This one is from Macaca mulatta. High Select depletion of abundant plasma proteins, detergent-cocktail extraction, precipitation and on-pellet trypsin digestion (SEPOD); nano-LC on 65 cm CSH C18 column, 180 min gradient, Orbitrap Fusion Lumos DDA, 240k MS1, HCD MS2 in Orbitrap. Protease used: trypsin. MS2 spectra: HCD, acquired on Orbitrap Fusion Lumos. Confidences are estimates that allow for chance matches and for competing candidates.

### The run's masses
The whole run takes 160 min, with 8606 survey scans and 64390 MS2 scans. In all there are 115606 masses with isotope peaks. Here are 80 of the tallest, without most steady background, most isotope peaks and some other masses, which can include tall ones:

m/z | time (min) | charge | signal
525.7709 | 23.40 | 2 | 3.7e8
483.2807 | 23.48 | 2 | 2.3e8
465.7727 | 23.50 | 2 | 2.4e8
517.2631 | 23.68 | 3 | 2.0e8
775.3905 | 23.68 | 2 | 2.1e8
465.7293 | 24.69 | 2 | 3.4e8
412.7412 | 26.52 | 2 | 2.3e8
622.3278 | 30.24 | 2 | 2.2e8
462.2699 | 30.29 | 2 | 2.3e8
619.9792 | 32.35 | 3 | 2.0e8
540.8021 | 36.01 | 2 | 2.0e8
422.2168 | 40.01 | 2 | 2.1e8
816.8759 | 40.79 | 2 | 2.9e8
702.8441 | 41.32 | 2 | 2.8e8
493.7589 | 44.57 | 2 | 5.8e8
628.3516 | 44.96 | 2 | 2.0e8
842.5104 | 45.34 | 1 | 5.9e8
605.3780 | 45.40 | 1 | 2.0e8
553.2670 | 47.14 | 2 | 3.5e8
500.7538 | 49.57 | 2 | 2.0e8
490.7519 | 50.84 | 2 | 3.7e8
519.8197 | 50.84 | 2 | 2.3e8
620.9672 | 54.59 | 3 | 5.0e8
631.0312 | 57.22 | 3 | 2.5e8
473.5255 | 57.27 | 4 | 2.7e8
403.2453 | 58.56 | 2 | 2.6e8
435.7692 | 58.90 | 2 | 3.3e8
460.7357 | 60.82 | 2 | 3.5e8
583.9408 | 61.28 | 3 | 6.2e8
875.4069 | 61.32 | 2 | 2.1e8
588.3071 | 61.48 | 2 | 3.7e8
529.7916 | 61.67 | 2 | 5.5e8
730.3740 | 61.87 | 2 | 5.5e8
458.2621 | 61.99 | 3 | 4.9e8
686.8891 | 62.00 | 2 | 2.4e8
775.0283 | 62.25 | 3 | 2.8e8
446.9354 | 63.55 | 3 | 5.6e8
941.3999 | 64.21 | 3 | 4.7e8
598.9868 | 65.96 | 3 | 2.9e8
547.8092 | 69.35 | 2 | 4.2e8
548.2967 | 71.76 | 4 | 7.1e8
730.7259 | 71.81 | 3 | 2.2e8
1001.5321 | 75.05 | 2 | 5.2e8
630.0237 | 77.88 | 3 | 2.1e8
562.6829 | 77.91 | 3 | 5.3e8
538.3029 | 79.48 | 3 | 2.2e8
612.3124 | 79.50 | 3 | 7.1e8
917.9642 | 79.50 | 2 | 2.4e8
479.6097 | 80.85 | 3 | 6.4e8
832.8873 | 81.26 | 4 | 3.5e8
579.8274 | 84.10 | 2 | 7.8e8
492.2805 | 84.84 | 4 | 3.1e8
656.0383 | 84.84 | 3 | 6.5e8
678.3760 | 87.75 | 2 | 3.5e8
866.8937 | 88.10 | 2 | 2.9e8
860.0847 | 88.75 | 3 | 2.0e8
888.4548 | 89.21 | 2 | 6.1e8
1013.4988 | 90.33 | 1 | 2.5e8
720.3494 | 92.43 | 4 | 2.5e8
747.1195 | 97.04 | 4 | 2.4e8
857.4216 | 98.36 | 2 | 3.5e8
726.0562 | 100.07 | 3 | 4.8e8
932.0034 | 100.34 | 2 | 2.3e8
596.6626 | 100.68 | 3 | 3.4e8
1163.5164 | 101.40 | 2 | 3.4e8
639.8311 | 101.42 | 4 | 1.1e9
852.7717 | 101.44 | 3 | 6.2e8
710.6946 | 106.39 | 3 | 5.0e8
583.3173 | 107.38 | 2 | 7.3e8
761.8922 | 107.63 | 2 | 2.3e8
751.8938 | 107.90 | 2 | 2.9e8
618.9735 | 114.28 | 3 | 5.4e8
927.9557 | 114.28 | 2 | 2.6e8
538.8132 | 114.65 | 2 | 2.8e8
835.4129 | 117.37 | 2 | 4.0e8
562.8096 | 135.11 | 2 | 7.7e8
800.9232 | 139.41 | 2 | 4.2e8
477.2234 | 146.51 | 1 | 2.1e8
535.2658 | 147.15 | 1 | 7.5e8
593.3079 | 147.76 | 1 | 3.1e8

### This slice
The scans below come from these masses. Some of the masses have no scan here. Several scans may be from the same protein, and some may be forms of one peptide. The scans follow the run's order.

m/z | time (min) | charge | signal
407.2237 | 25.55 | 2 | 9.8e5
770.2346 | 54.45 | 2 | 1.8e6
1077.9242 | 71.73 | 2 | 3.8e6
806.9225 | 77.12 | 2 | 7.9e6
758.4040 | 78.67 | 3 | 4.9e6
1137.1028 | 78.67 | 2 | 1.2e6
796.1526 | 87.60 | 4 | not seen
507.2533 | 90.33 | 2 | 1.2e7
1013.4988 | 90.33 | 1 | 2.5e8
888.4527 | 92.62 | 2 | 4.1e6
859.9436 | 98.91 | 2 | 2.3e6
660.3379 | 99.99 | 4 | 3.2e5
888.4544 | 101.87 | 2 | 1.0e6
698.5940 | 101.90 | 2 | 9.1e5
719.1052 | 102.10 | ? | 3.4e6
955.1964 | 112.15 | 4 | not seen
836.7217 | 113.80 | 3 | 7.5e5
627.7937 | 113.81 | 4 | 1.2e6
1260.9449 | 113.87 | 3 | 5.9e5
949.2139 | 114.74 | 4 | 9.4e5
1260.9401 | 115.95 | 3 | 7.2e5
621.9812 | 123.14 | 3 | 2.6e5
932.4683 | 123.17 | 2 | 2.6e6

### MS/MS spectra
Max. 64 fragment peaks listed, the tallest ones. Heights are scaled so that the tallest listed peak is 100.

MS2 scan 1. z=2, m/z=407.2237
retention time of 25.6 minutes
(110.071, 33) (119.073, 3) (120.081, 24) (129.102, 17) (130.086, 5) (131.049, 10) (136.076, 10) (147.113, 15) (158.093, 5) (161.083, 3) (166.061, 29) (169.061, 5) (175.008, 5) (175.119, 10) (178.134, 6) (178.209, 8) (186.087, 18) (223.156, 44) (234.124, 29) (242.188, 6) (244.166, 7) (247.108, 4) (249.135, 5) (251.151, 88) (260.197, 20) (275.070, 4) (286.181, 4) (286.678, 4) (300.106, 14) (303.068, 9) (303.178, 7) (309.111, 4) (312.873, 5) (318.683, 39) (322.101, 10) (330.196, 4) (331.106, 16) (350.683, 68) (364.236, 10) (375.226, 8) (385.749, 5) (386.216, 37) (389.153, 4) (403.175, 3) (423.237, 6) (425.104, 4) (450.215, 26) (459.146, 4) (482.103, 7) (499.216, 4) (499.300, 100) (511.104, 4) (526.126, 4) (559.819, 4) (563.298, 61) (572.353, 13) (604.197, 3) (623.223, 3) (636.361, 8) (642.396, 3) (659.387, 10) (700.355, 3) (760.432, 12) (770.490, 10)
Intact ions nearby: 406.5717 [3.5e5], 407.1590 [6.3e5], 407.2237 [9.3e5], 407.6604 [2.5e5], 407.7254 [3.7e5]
Putative IDs: {"LHIM[+15.9949]AGR": 0.98}
Protein: Hemopexin (EGK_06541, G7NE15)
Peak identities: y1 = 175.119, y3 = 303.178, y4 = 450.215, y5 = 563.298, y6 = 700.355, y6++ = 350.683, b2 = 251.151, b3 = 364.236, y1-NH3 = 158.093, y4-CH4SO = 386.216, y5-CH4SO = 499.300, y6-CH4SO = 636.361, y6-CH4SO++ = 318.683, a2 = 223.156, precursor-CH4SO++ = 375.226, imm H = 110.071

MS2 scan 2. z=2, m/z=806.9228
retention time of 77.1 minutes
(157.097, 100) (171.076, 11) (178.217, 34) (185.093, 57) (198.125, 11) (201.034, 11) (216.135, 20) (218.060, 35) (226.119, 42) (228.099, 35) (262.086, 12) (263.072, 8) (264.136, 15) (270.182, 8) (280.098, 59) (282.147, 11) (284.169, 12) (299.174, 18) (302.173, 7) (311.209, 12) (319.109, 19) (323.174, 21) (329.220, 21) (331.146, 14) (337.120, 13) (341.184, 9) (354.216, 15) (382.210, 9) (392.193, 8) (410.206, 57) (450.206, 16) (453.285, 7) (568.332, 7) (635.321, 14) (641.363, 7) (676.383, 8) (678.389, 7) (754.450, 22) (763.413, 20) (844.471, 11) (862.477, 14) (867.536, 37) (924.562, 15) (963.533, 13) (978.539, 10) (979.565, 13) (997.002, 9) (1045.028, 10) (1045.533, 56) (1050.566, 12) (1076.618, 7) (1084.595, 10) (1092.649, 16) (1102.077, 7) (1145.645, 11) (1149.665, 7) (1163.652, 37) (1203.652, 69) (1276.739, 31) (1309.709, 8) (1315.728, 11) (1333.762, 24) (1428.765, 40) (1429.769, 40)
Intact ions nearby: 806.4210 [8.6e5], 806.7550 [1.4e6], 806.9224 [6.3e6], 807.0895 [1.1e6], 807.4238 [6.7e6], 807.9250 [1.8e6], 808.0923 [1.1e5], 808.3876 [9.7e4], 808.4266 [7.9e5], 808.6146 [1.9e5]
Putative IDs: {"SPPQPQKVTSLLGC[+57.0215]T": 0.99}
Protein: Hemopexin (EGK_06541, G7NE15)
Peak identities: y2 = 280.098, y3 = 337.120, y4 = 450.206, y9 = 978.539, y11 = 1203.652, y13 = 1428.765, b2 = 185.093, b3 = 282.147, b4 = 410.206, b6 = 635.321, b7 = 763.413, b7++ = 382.210, b8 = 862.477, b9 = 963.533, b10 = 1050.566, b11 = 1163.652, b12 = 1276.739, b13 = 1333.762, y2-H2O = 262.086, y3-H2O = 319.109, b3-H2O = 264.136, b4-H2O = 392.193, b8-H2O = 844.471, b11-H2O = 1145.645, a2 = 157.097, internal PQ-CO = 198.125, internal GC[+57.0215] = 218.060, internal PQ = 226.119, internal TSL = 302.173, internal KVT-H2O = 311.209, internal PPQ = 323.174, internal KVT = 329.220, internal LGC[+57.0215] = 331.146, internal PQK = 354.216, internal PQKV = 453.285, internal PQKVTS = 641.363, internal PPQPQK = 676.383, y13 M+1 = 1429.769

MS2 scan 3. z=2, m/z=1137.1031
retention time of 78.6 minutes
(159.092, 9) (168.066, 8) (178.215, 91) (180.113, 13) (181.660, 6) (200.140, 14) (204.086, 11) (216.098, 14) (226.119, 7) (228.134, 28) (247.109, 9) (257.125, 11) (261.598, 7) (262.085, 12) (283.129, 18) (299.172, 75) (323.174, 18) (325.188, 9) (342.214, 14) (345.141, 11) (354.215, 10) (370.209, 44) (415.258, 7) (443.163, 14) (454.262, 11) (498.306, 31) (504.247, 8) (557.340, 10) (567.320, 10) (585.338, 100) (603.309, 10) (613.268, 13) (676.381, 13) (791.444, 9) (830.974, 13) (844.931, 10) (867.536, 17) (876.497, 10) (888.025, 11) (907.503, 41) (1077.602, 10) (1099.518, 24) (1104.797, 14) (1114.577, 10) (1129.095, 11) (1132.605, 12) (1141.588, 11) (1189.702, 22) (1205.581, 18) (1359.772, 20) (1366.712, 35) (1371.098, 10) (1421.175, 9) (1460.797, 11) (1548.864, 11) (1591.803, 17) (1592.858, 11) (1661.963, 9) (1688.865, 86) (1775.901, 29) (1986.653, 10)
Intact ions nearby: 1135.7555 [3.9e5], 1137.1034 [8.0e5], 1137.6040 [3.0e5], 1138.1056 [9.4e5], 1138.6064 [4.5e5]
Putative IDs: {"LNAAKSPPQPQKVTSLLGC[+57.0215]TY": 0.99}
Protein: Hemopexin (EGK_06541, G7NE15)
Peak identities: y2 = 283.129, y3 = 443.163, y5 = 613.268, y10 = 1141.588, y12 = 1366.712, y14 = 1591.803, y15 = 1688.865, y15++ = 844.931, y16 = 1775.901, b2 = 228.134, b3 = 299.172, b4 = 370.209, b5 = 498.306, b6 = 585.338, b9 = 907.503, b11 = 1132.605, b13 = 1359.772, b14 = 1460.797, b16++ = 830.974, b6-H2O = 567.320, a2 = 200.140, a4 = 342.214, a6 = 557.340, internal PQ = 226.119, internal NAA = 257.125, internal C[+57.0215]T = 262.085, internal PPQ = 323.174, internal PQK = 354.215, internal TSLL = 415.258, internal PPQPQK = 676.381

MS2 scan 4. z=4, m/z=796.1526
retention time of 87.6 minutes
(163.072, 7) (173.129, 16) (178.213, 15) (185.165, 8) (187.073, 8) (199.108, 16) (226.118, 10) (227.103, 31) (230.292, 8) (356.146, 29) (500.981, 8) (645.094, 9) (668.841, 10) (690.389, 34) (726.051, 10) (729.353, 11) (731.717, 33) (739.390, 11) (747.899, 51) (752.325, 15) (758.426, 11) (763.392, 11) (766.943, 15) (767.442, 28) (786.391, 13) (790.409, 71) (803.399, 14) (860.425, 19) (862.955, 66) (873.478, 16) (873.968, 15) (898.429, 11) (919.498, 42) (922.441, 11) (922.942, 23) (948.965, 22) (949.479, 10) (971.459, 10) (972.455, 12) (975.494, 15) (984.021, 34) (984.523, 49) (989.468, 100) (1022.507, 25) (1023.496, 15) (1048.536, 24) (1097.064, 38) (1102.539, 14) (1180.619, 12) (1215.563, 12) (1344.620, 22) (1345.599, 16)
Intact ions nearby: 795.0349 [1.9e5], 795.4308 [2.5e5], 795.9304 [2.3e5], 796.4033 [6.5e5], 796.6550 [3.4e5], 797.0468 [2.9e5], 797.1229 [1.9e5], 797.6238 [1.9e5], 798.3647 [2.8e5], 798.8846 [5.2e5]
Putative IDs: {"KLNFNGEGEPEELMVDNWRPAQPLKNR": 0.90}
Protein: Carbonic anhydrase (CA2, F6TQ14)
Peak identities: y11++ = 690.389, y12++ = 747.899, y14++ = 862.955, y15++ = 919.498, y16++ = 984.021, y17++ = 1048.536, y18++ = 1097.064, y18+++ = 731.717, b7 = 803.399, b8 = 860.425, b9 = 989.468, b11 = 1215.563, b12 = 1344.620, b13++ = 729.353, b24+++ = 922.441, y12-NH3++ = 739.390, y16-NH3++ = 975.494, b9-H2O = 971.459, b9-NH3 = 972.455, internal GE = 187.073, internal EP-CO = 199.108, internal QP = 226.118, internal EP = 227.103, internal EPE = 356.146, y16++ M+1 = 984.523

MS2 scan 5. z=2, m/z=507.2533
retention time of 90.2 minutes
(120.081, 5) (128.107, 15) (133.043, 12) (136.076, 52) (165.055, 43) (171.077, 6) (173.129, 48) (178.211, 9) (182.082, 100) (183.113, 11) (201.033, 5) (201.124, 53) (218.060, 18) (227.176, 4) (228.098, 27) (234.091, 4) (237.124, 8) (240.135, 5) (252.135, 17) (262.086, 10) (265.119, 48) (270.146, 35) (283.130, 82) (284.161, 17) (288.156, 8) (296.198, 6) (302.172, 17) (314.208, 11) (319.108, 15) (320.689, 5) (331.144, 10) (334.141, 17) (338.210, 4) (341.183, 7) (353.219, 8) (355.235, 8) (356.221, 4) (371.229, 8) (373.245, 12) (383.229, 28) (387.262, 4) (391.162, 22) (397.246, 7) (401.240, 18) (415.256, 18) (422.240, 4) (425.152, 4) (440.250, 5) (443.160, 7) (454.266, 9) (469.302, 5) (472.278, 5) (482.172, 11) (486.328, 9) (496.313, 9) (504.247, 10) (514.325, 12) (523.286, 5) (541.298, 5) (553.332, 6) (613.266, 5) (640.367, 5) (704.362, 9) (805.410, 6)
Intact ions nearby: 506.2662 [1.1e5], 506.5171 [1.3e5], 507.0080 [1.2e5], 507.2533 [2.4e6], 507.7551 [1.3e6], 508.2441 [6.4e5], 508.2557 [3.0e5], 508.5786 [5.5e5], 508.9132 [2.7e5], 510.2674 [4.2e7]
Compared with scan 3, the neutral mass is about 1259.70 Da lighter. Shared peaks include that scan's y2, y3 and y5.
Putative IDs: {"VTSLLGC[+57.0215]TY": 0.99}
Protein: Hemopexin (EGK_06541, G7NE15)
Peak identities: y1 = 182.082, y2 = 283.130, y3 = 443.160, y5 = 613.266, b2 = 201.124, b3 = 288.156, b4 = 401.240, b5 = 514.325, y2-H2O = 265.119, y3-H2O = 425.152, y4-H2O = 482.172, b2-H2O = 183.113, b3-H2O = 270.146, b4-H2O = 383.229, b5-H2O = 496.313, b6-H2O = 553.332, a2 = 173.129, a4 = 373.245, a5 = 486.328, internal GC[+57.0215] = 218.060, internal LL = 227.176, internal C[+57.0215]T-CO = 234.091, internal C[+57.0215]T = 262.086, internal TSL-H2O = 284.161, internal SLL-H2O = 296.198, internal TSL = 302.172, internal SLL = 314.208, internal GC[+57.0215]T = 319.108, internal LGC[+57.0215] = 331.144, internal SLLG = 371.229, internal TSLL = 415.256, imm C(cam) = 133.043, imm Y = 136.076

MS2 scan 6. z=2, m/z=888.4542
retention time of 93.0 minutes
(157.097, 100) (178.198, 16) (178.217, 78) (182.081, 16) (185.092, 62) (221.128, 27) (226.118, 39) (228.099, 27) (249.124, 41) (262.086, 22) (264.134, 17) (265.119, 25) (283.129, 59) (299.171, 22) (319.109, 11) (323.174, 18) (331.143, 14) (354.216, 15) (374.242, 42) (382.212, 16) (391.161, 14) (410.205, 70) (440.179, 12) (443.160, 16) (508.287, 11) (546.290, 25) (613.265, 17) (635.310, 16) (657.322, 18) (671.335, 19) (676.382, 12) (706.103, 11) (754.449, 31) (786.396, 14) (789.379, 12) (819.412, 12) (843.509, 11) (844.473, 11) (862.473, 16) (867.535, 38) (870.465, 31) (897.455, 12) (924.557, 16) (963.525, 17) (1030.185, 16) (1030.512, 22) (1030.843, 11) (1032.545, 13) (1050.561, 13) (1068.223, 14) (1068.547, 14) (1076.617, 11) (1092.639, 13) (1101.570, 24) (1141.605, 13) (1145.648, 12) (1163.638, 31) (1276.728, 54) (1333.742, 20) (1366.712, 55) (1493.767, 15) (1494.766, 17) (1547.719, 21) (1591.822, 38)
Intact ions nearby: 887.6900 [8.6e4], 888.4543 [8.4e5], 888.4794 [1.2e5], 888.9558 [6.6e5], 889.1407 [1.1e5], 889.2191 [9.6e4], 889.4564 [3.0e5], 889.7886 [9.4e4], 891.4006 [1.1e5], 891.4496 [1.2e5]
Relative to scan 2, this peptide measures about 163.06 Da heavier. Shared peaks include that scan's b4, b6, b8, b9, b10, b11, b12 and b13. Shifted by that mass: that scan's y2 to 443.160 (y3 here), y4 to 613.265 (y5 here), y9 to 1141.605 (y10 here), y11 to 1366.712 (y12 here), y13 to 1591.822 (y14 here).
Putative IDs: {"SPPQPQKVTSLLGC[+57.0215]TY": 0.99}
Protein: Hemopexin (EGK_06541, G7NE15)
Peak identities: y1 = 182.081, y2 = 283.129, y3 = 443.160, y5 = 613.265, y10 = 1141.605, y12 = 1366.712, y13 = 1494.766, y14 = 1591.822, b2 = 185.092, b4 = 410.205, b6 = 635.310, b8 = 862.473, b9 = 963.525, b10 = 1050.561, b11 = 1163.638, b12 = 1276.728, b13 = 1333.742, b14 = 1493.767, y2-H2O = 265.119, b3-H2O = 264.134, b8-H2O = 844.473, b10-H2O = 1032.545, b11-H2O = 1145.648, a2 = 157.097, a4 = 382.212, internal PQ = 226.118, internal C[+57.0215]T = 262.086, internal GC[+57.0215]T = 319.109, internal PPQ = 323.174, internal LGC[+57.0215] = 331.143, internal PQK = 354.216, internal PPQPQK = 676.382

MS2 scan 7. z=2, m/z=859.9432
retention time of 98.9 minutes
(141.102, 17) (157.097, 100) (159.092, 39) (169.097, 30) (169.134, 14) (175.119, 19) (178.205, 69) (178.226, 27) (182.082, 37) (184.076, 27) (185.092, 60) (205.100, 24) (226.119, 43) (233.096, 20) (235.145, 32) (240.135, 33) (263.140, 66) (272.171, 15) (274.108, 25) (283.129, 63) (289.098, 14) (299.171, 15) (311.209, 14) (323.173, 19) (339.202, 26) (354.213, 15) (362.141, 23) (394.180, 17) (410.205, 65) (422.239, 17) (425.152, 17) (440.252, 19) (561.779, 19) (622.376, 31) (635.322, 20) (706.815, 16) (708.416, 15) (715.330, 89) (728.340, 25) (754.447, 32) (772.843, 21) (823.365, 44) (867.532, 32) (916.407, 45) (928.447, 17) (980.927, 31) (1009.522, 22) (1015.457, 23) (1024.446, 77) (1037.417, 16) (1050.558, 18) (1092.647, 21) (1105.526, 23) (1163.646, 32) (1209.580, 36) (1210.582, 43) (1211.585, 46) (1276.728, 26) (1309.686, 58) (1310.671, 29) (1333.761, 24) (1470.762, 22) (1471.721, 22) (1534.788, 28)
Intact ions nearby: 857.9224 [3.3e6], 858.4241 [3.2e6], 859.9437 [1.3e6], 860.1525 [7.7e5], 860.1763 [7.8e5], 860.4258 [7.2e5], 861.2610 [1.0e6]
Against scan 6, the neutral mass is about 57.02 Da lighter. Recurring here: scan 6's b4, b6, b10, b11, b12, b13, y1 and y2. Shifted by that mass: scan 6's y12 to 1309.686, y14 to 1534.788.
Putative IDs: {"SPPQPQKVTSLLGCTY": 0.99}
Protein: Hemopexin (EGK_06541, G7NE15)
Peak identities: y1 = 182.082, y2 = 283.129, y12 = 1309.686, y14 = 1534.788, b2 = 185.092, b4 = 410.205, b6 = 635.322, b10 = 1050.558, b11 = 1163.646, b12 = 1276.728, b13 = 1333.761, y4-H2O = 425.152, a2 = 157.097, internal PPQ = 323.173, internal PQK = 354.213

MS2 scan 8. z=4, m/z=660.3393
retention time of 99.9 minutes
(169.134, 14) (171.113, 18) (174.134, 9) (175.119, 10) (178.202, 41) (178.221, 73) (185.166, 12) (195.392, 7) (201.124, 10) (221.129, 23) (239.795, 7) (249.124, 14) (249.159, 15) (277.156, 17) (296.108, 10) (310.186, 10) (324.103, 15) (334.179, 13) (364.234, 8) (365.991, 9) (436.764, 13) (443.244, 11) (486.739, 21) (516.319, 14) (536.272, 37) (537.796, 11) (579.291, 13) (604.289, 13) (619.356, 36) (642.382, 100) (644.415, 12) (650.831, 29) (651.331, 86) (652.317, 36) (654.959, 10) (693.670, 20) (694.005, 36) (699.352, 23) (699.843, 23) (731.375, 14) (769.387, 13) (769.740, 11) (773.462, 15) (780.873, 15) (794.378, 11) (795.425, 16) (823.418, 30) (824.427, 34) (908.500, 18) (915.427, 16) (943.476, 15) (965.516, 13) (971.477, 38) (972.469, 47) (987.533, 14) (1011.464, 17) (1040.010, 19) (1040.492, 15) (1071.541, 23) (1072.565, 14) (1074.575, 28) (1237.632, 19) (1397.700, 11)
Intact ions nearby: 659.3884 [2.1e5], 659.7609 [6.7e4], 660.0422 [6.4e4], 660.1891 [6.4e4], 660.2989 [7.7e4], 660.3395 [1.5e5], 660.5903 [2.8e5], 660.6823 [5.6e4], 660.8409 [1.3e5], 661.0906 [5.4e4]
Putative IDs: {"GLYLIHGPNLYC[+57.0215]YSDVEKLNAAK": 0.99}
Protein: Hemopexin (EGK_06541, G7NE15)
Peak identities: y5 = 516.319, y6 = 644.415, y7 = 773.462, y8++ = 436.764, y9 = 987.533, y10 = 1074.575, y10++ = 537.796, y11 = 1237.632, y12 = 1397.700, y12++ = 699.352, y13++ = 780.873, y17++ = 971.477, y18++ = 1040.010, y18+++ = 693.670, y19+++ = 731.375, y21+++ = 823.418, b2 = 171.113, b3 = 334.179, b9 = 965.516, y2-NH3 = 201.124, internal LIH = 364.234, y18+++ M+1 = 694.005

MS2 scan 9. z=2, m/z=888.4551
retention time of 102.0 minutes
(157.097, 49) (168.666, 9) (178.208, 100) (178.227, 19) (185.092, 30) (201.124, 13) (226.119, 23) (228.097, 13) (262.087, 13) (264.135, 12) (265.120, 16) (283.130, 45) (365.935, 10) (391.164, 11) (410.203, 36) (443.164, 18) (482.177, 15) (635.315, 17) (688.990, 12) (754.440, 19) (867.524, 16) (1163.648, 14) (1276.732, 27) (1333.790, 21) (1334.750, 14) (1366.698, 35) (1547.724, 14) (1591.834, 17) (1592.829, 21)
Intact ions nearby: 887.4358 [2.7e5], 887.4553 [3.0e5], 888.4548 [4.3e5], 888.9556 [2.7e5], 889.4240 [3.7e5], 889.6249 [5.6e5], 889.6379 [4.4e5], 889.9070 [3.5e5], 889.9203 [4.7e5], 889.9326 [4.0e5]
The same precursor as scan 6, but 9 min later. Recurring here: scan 6's b4, b6, b11, b12, y2, y3, y12 and y14.
Putative IDs: {"SPPQPQKVTSLLGC[+57.0215]TY": 0.90}
Protein: Hemopexin (EGK_06541, G7NE15)
Peak identities: y2 = 283.130, y3 = 443.164, y12 = 1366.698, y14 = 1591.834, b2 = 185.092, b4 = 410.203, b6 = 635.315, b11 = 1163.648, b12 = 1276.732, y2-H2O = 265.120, y4-H2O = 482.177, b3-H2O = 264.135, a2 = 157.097, internal VT = 201.124, internal PQ = 226.119, internal C[+57.0215]T = 262.087, y14 M+1 = 1592.829

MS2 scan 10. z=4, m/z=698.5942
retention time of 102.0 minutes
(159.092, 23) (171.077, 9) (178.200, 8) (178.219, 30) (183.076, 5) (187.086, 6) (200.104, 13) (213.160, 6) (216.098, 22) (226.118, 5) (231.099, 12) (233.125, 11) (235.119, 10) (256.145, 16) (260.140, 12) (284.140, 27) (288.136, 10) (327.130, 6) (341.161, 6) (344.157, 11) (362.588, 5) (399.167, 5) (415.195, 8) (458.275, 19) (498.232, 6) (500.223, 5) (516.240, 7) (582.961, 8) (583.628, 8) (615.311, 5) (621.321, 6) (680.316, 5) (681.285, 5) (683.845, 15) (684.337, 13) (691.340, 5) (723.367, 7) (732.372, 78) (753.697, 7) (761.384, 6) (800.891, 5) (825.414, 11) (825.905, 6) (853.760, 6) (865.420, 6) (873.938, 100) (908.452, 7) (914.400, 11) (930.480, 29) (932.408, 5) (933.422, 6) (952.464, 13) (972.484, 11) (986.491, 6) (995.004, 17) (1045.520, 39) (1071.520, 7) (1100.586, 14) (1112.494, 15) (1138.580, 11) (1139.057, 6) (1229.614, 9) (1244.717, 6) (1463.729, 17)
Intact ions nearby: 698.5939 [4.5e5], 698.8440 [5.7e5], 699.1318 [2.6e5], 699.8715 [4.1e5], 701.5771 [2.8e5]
Putative IDs: {"SGAQATWTELPWPHEKVD[-18.0106]GALC[+57.0215]VEK": 0.50, "SGAQATWTELPWPHEKVDGALC[+57.0215]VE[-18.0106]K": 0.30}
Protein: Hemopexin (EGK_06541, G7NE15), if the peptide is right
Peak identities (top candidate): y9 = 972.484, y10 = 1100.586, y11 = 1229.614, y11++ = 615.311, y12++ = 683.845, y13 = 1463.729, y13++ = 732.372, y14++ = 825.414, y15++ = 873.938, y15+++ = 582.961, y16++ = 930.480, y17++ = 995.004, y18++ = 1045.520, y19++ = 1138.580, b3 = 216.098, b4 = 344.157, b5 = 415.195, b6 = 516.240, b9 = 932.408, y13-H2O++ = 723.367, y15-NH3++ = 865.420, y17-NH3++ = 986.491, b4-NH3 = 327.130, b6-H2O = 498.232, b9-H2O = 914.400, internal AQ = 200.104, internal TE = 231.099, internal PH = 235.119, internal PW-CO = 256.145, internal TW-CO = 260.140, internal PW = 284.140, internal TW = 288.136, imm W = 159.092

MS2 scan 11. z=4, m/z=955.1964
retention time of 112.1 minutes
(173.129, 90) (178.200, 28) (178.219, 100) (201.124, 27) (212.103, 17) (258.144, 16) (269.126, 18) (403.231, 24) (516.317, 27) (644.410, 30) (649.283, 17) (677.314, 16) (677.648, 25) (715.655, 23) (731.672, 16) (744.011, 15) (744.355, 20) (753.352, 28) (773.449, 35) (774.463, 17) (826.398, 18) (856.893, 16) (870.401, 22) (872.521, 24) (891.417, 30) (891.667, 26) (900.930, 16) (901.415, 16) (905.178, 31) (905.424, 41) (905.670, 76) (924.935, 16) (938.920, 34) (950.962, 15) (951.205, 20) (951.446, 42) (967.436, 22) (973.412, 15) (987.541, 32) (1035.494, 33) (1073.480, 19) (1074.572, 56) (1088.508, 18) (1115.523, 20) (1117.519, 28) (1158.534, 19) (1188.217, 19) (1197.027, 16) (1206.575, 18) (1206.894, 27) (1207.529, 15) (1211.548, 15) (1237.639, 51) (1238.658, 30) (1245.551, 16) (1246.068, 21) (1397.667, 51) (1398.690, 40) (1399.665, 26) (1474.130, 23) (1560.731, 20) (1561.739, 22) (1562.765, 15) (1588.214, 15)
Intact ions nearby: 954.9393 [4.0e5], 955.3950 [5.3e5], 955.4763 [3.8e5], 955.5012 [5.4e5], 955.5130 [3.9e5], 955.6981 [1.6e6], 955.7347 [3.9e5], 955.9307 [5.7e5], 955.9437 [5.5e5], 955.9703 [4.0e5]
Putative IDs: unidentified

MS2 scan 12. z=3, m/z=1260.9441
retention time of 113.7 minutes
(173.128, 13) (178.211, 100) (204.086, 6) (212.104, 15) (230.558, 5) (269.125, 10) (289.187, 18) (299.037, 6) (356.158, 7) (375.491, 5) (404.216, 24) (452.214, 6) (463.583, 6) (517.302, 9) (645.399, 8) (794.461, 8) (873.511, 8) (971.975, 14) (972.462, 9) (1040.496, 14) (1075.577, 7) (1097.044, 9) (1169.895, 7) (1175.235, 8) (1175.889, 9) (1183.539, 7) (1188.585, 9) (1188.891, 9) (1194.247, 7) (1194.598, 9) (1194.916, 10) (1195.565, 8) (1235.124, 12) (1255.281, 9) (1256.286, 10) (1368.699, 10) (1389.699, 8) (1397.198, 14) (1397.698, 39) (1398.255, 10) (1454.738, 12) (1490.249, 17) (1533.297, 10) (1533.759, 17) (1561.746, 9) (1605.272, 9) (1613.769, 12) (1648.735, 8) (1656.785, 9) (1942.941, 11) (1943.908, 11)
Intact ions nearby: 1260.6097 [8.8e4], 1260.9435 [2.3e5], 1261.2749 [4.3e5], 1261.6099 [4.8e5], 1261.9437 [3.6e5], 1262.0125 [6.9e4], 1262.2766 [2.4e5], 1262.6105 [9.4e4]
Putative IDs: {"SLGPNSC[+57.0215]SANGPGLYLIHGPNLYC[+57.0215]YSDVEKLN[+0.9840]AAK": 0.90}
Protein: Hemopexin (EGK_06541, G7NE15)
Peak identities: y3 = 289.187, y4 = 404.216, y5 = 517.302, y6 = 645.399, y8 = 873.511, y10 = 1075.577, y13 = 1561.746, y17 = 1942.941, y17++ = 971.975, y18++ = 1040.496, y19++ = 1097.044, y21++ = 1235.124, y24++ = 1368.699, y25++ = 1397.198, y28++ = 1533.297, y30++ = 1656.785, y32+++ = 1175.235, y33+++ = 1194.247, b5-NH3 = 452.214, a2 = 173.128, precursor-NH3+++ = 1255.281, internal GPG = 212.104, internal GPN = 269.125, internal GPNS = 356.158, y25++ M+1 = 1397.698

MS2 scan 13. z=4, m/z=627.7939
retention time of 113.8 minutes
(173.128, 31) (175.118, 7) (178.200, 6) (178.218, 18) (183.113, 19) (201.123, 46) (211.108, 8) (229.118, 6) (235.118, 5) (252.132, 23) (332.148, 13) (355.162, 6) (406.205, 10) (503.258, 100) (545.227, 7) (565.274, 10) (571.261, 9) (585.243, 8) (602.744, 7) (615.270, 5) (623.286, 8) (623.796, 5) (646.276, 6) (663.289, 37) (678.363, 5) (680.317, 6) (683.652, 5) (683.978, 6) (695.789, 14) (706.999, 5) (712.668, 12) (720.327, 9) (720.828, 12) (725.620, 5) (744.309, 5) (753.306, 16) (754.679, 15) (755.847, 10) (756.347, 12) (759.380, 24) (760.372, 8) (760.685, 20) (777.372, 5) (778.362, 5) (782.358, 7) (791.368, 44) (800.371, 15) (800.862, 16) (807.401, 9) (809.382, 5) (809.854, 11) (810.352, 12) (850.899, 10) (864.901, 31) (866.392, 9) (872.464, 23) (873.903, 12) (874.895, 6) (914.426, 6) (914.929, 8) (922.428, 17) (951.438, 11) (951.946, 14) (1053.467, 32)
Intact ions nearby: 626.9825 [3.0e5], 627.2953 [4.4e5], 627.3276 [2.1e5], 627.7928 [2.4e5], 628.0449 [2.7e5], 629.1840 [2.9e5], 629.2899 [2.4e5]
Putative IDs: {"EVGSPHGIILDSVDAAFVC[+57.0215]PGSSR + a calcium ion in place of two protons (+37.947 Da) (site open)": 0.90}
Protein: Hemopexin (EGK_06541, G7NE15)
Peak identities: y1 = 175.118, y4 = 406.205, y5 = 503.258, y5++ = 252.132, y6 = 663.289, y6++ = 332.148, y11++ = 602.744, y13++ = 695.789, y14++ = 753.306, y15++ = 809.854, y16++ = 866.392, y18++ = 951.438, y19+++ = 680.317, y20+++ = 712.668, y22+++ = 760.685, b2 = 229.118, b16++ = 800.371, b17++ = 873.903, b2-H2O = 211.108, b4-H2O = 355.162, b8-H2O = 759.380, b9-H2O = 872.464, b14-H2O++ = 720.327, b15-H2O++ = 755.847, b16-H2O++ = 791.368, b17-H2O++ = 864.901, b18-H2O++ = 914.426, a2 = 201.123, precursor-H2O++++ = 623.286, internal PH = 235.118, b14-H2O++ M+1 = 720.828, b15-H2O++ M+1 = 756.347, y15++ M+1 = 810.352, b18-H2O++ M+1 = 914.929, y18++ M+1 = 951.946

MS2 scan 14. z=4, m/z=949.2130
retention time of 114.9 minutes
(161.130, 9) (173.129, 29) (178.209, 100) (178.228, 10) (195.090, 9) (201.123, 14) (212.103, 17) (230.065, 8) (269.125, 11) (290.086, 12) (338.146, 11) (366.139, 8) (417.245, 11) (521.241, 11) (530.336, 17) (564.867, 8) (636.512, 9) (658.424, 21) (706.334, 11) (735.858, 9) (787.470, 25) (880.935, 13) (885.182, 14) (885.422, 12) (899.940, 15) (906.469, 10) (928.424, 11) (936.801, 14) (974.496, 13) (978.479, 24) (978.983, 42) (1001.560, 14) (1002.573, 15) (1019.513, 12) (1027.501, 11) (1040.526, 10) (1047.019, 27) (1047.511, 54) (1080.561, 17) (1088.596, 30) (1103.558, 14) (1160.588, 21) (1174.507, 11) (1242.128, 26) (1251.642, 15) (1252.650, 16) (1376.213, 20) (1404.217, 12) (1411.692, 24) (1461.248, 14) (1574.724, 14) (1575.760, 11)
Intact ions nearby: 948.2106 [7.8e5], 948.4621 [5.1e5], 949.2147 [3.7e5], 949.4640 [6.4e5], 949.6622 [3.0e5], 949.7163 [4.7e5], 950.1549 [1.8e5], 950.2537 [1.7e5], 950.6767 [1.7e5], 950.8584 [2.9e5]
Putative IDs: none found

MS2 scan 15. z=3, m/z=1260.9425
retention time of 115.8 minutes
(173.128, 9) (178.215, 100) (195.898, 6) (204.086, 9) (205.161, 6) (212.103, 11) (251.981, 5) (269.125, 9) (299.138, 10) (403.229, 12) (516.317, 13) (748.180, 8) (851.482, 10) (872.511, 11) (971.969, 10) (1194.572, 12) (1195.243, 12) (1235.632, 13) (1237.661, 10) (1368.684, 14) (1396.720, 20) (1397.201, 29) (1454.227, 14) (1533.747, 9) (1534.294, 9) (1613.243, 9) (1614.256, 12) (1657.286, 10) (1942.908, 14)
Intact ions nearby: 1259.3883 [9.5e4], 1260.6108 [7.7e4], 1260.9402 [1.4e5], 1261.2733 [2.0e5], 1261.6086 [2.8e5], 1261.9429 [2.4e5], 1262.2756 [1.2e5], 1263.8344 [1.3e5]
The same precursor as scan 12, but 2 min later. A modification may sit on another residue here, which would move the fragments between the two sites. The peaks in common include scan 12's y17, y17++, y24++ and y25++.
Putative IDs: {"SLGPNSC[+57.0215]SANGPGLYLIHGPN[+0.9840]LYC[+57.0215]YSDVEKLNAAK": 0.80}
Protein: Hemopexin (EGK_06541, G7NE15), if the peptide is right
Peak identities: y4 = 403.229, y5 = 516.317, y8 = 872.511, y11 = 1237.661, y17 = 1942.908, y17++ = 971.969, y24++ = 1368.684, y25++ = 1397.201, y26++ = 1454.227, y29++ = 1613.243, a2 = 173.128, internal GPG = 212.103, internal GPN = 269.125

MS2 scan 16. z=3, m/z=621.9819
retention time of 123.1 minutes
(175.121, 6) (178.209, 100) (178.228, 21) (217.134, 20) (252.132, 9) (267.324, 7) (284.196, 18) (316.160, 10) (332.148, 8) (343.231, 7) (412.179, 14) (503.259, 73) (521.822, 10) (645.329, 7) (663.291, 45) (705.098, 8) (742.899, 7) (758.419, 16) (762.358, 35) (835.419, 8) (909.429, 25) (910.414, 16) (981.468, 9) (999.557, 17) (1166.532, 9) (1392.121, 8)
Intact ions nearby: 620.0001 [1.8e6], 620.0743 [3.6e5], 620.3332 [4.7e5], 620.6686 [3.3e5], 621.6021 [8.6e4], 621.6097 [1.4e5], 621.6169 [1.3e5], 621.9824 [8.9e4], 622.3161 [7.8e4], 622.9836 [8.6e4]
Compared with scan 13, this peptide measures about 644.22 Da lighter. Shared peaks include that scan's y1, y5, y5++, y6 and y6++.
Putative IDs: {"GIILDSVDAAFVC[+57.0215]PGSSR": 0.90}
Protein: Hemopexin (EGK_06541, G7NE15)
Peak identities: y1 = 175.121, y5 = 503.259, y5++ = 252.132, y6 = 663.291, y6++ = 332.148, y7 = 762.358, y8 = 909.429, y11 = 1166.532, b3 = 284.196

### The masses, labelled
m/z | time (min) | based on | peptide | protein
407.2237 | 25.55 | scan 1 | LHIM[+15.9949]AGR | Hemopexin (G7NE15)
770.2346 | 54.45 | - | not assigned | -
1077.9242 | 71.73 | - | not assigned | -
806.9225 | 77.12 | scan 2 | SPPQPQKVTSLLGC[+57.0215]T | Hemopexin (G7NE15)
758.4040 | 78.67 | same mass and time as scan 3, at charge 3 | LNAAKSPPQPQKVTSLLGC[+57.0215]TY | Hemopexin (G7NE15)
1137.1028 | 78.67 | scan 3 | LNAAKSPPQPQKVTSLLGC[+57.0215]TY | Hemopexin (G7NE15)
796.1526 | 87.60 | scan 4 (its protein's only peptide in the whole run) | KLNFNGEGEPEELMVDNWRPAQPLKNR | CA2 (rests on one peptide)
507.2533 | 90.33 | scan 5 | VTSLLGC[+57.0215]TY | Hemopexin (G7NE15)
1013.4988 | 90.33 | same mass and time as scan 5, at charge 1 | VTSLLGC[+57.0215]TY | Hemopexin (G7NE15)
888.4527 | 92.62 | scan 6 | SPPQPQKVTSLLGC[+57.0215]TY | Hemopexin (G7NE15)
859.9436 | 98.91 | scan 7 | SPPQPQKVTSLLGCTY | Hemopexin (G7NE15)
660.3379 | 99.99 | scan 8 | GLYLIHGPNLYC[+57.0215]YSDVEKLNAAK | Hemopexin (G7NE15)
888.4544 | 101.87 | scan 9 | SPPQPQKVTSLLGC[+57.0215]TY | Hemopexin (G7NE15)
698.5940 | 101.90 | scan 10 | SGAQATWTELPWPHEKVD[-18.0106]GALC[+57.0215]VEK (uncertain) | Hemopexin (G7NE15), if the peptide is right
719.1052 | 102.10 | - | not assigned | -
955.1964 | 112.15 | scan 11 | not assigned | -
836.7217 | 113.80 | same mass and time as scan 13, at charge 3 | EVGSPHGIILDSVDAAFVC[+57.0215]PGSSR with a calcium ion in place of two protons (+37.947 Da); the site is not settled | Hemopexin (G7NE15)
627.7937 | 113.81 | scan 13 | EVGSPHGIILDSVDAAFVC[+57.0215]PGSSR with a calcium ion in place of two protons (+37.947 Da); the site is not settled | Hemopexin (G7NE15)
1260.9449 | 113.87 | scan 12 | SLGPNSC[+57.0215]SANGPGLYLIHGPNLYC[+57.0215]YSDVEKLN[+0.9840]AAK | Hemopexin (G7NE15)
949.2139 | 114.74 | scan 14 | not assigned | -
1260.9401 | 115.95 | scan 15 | SLGPNSC[+57.0215]SANGPGLYLIHGPN[+0.9840]LYC[+57.0215]YSDVEKLNAAK (uncertain) | Hemopexin (G7NE15), if the peptide is right
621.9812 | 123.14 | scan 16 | GIILDSVDAAFVC[+57.0215]PGSSR | Hemopexin (G7NE15)
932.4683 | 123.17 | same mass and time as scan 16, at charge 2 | GIILDSVDAAFVC[+57.0215]PGSSR | Hemopexin (G7NE15)

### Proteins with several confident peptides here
- Scans 1, 2, 3, 5, 6, 7, 8, 9, 12, 13 and 16: 9 peptides of Hemopexin (EGK_06541, G7NE15). These scans cover residues 348-378 and 412-462 of its 462 residues. Scans 10 and 15 may belong here too.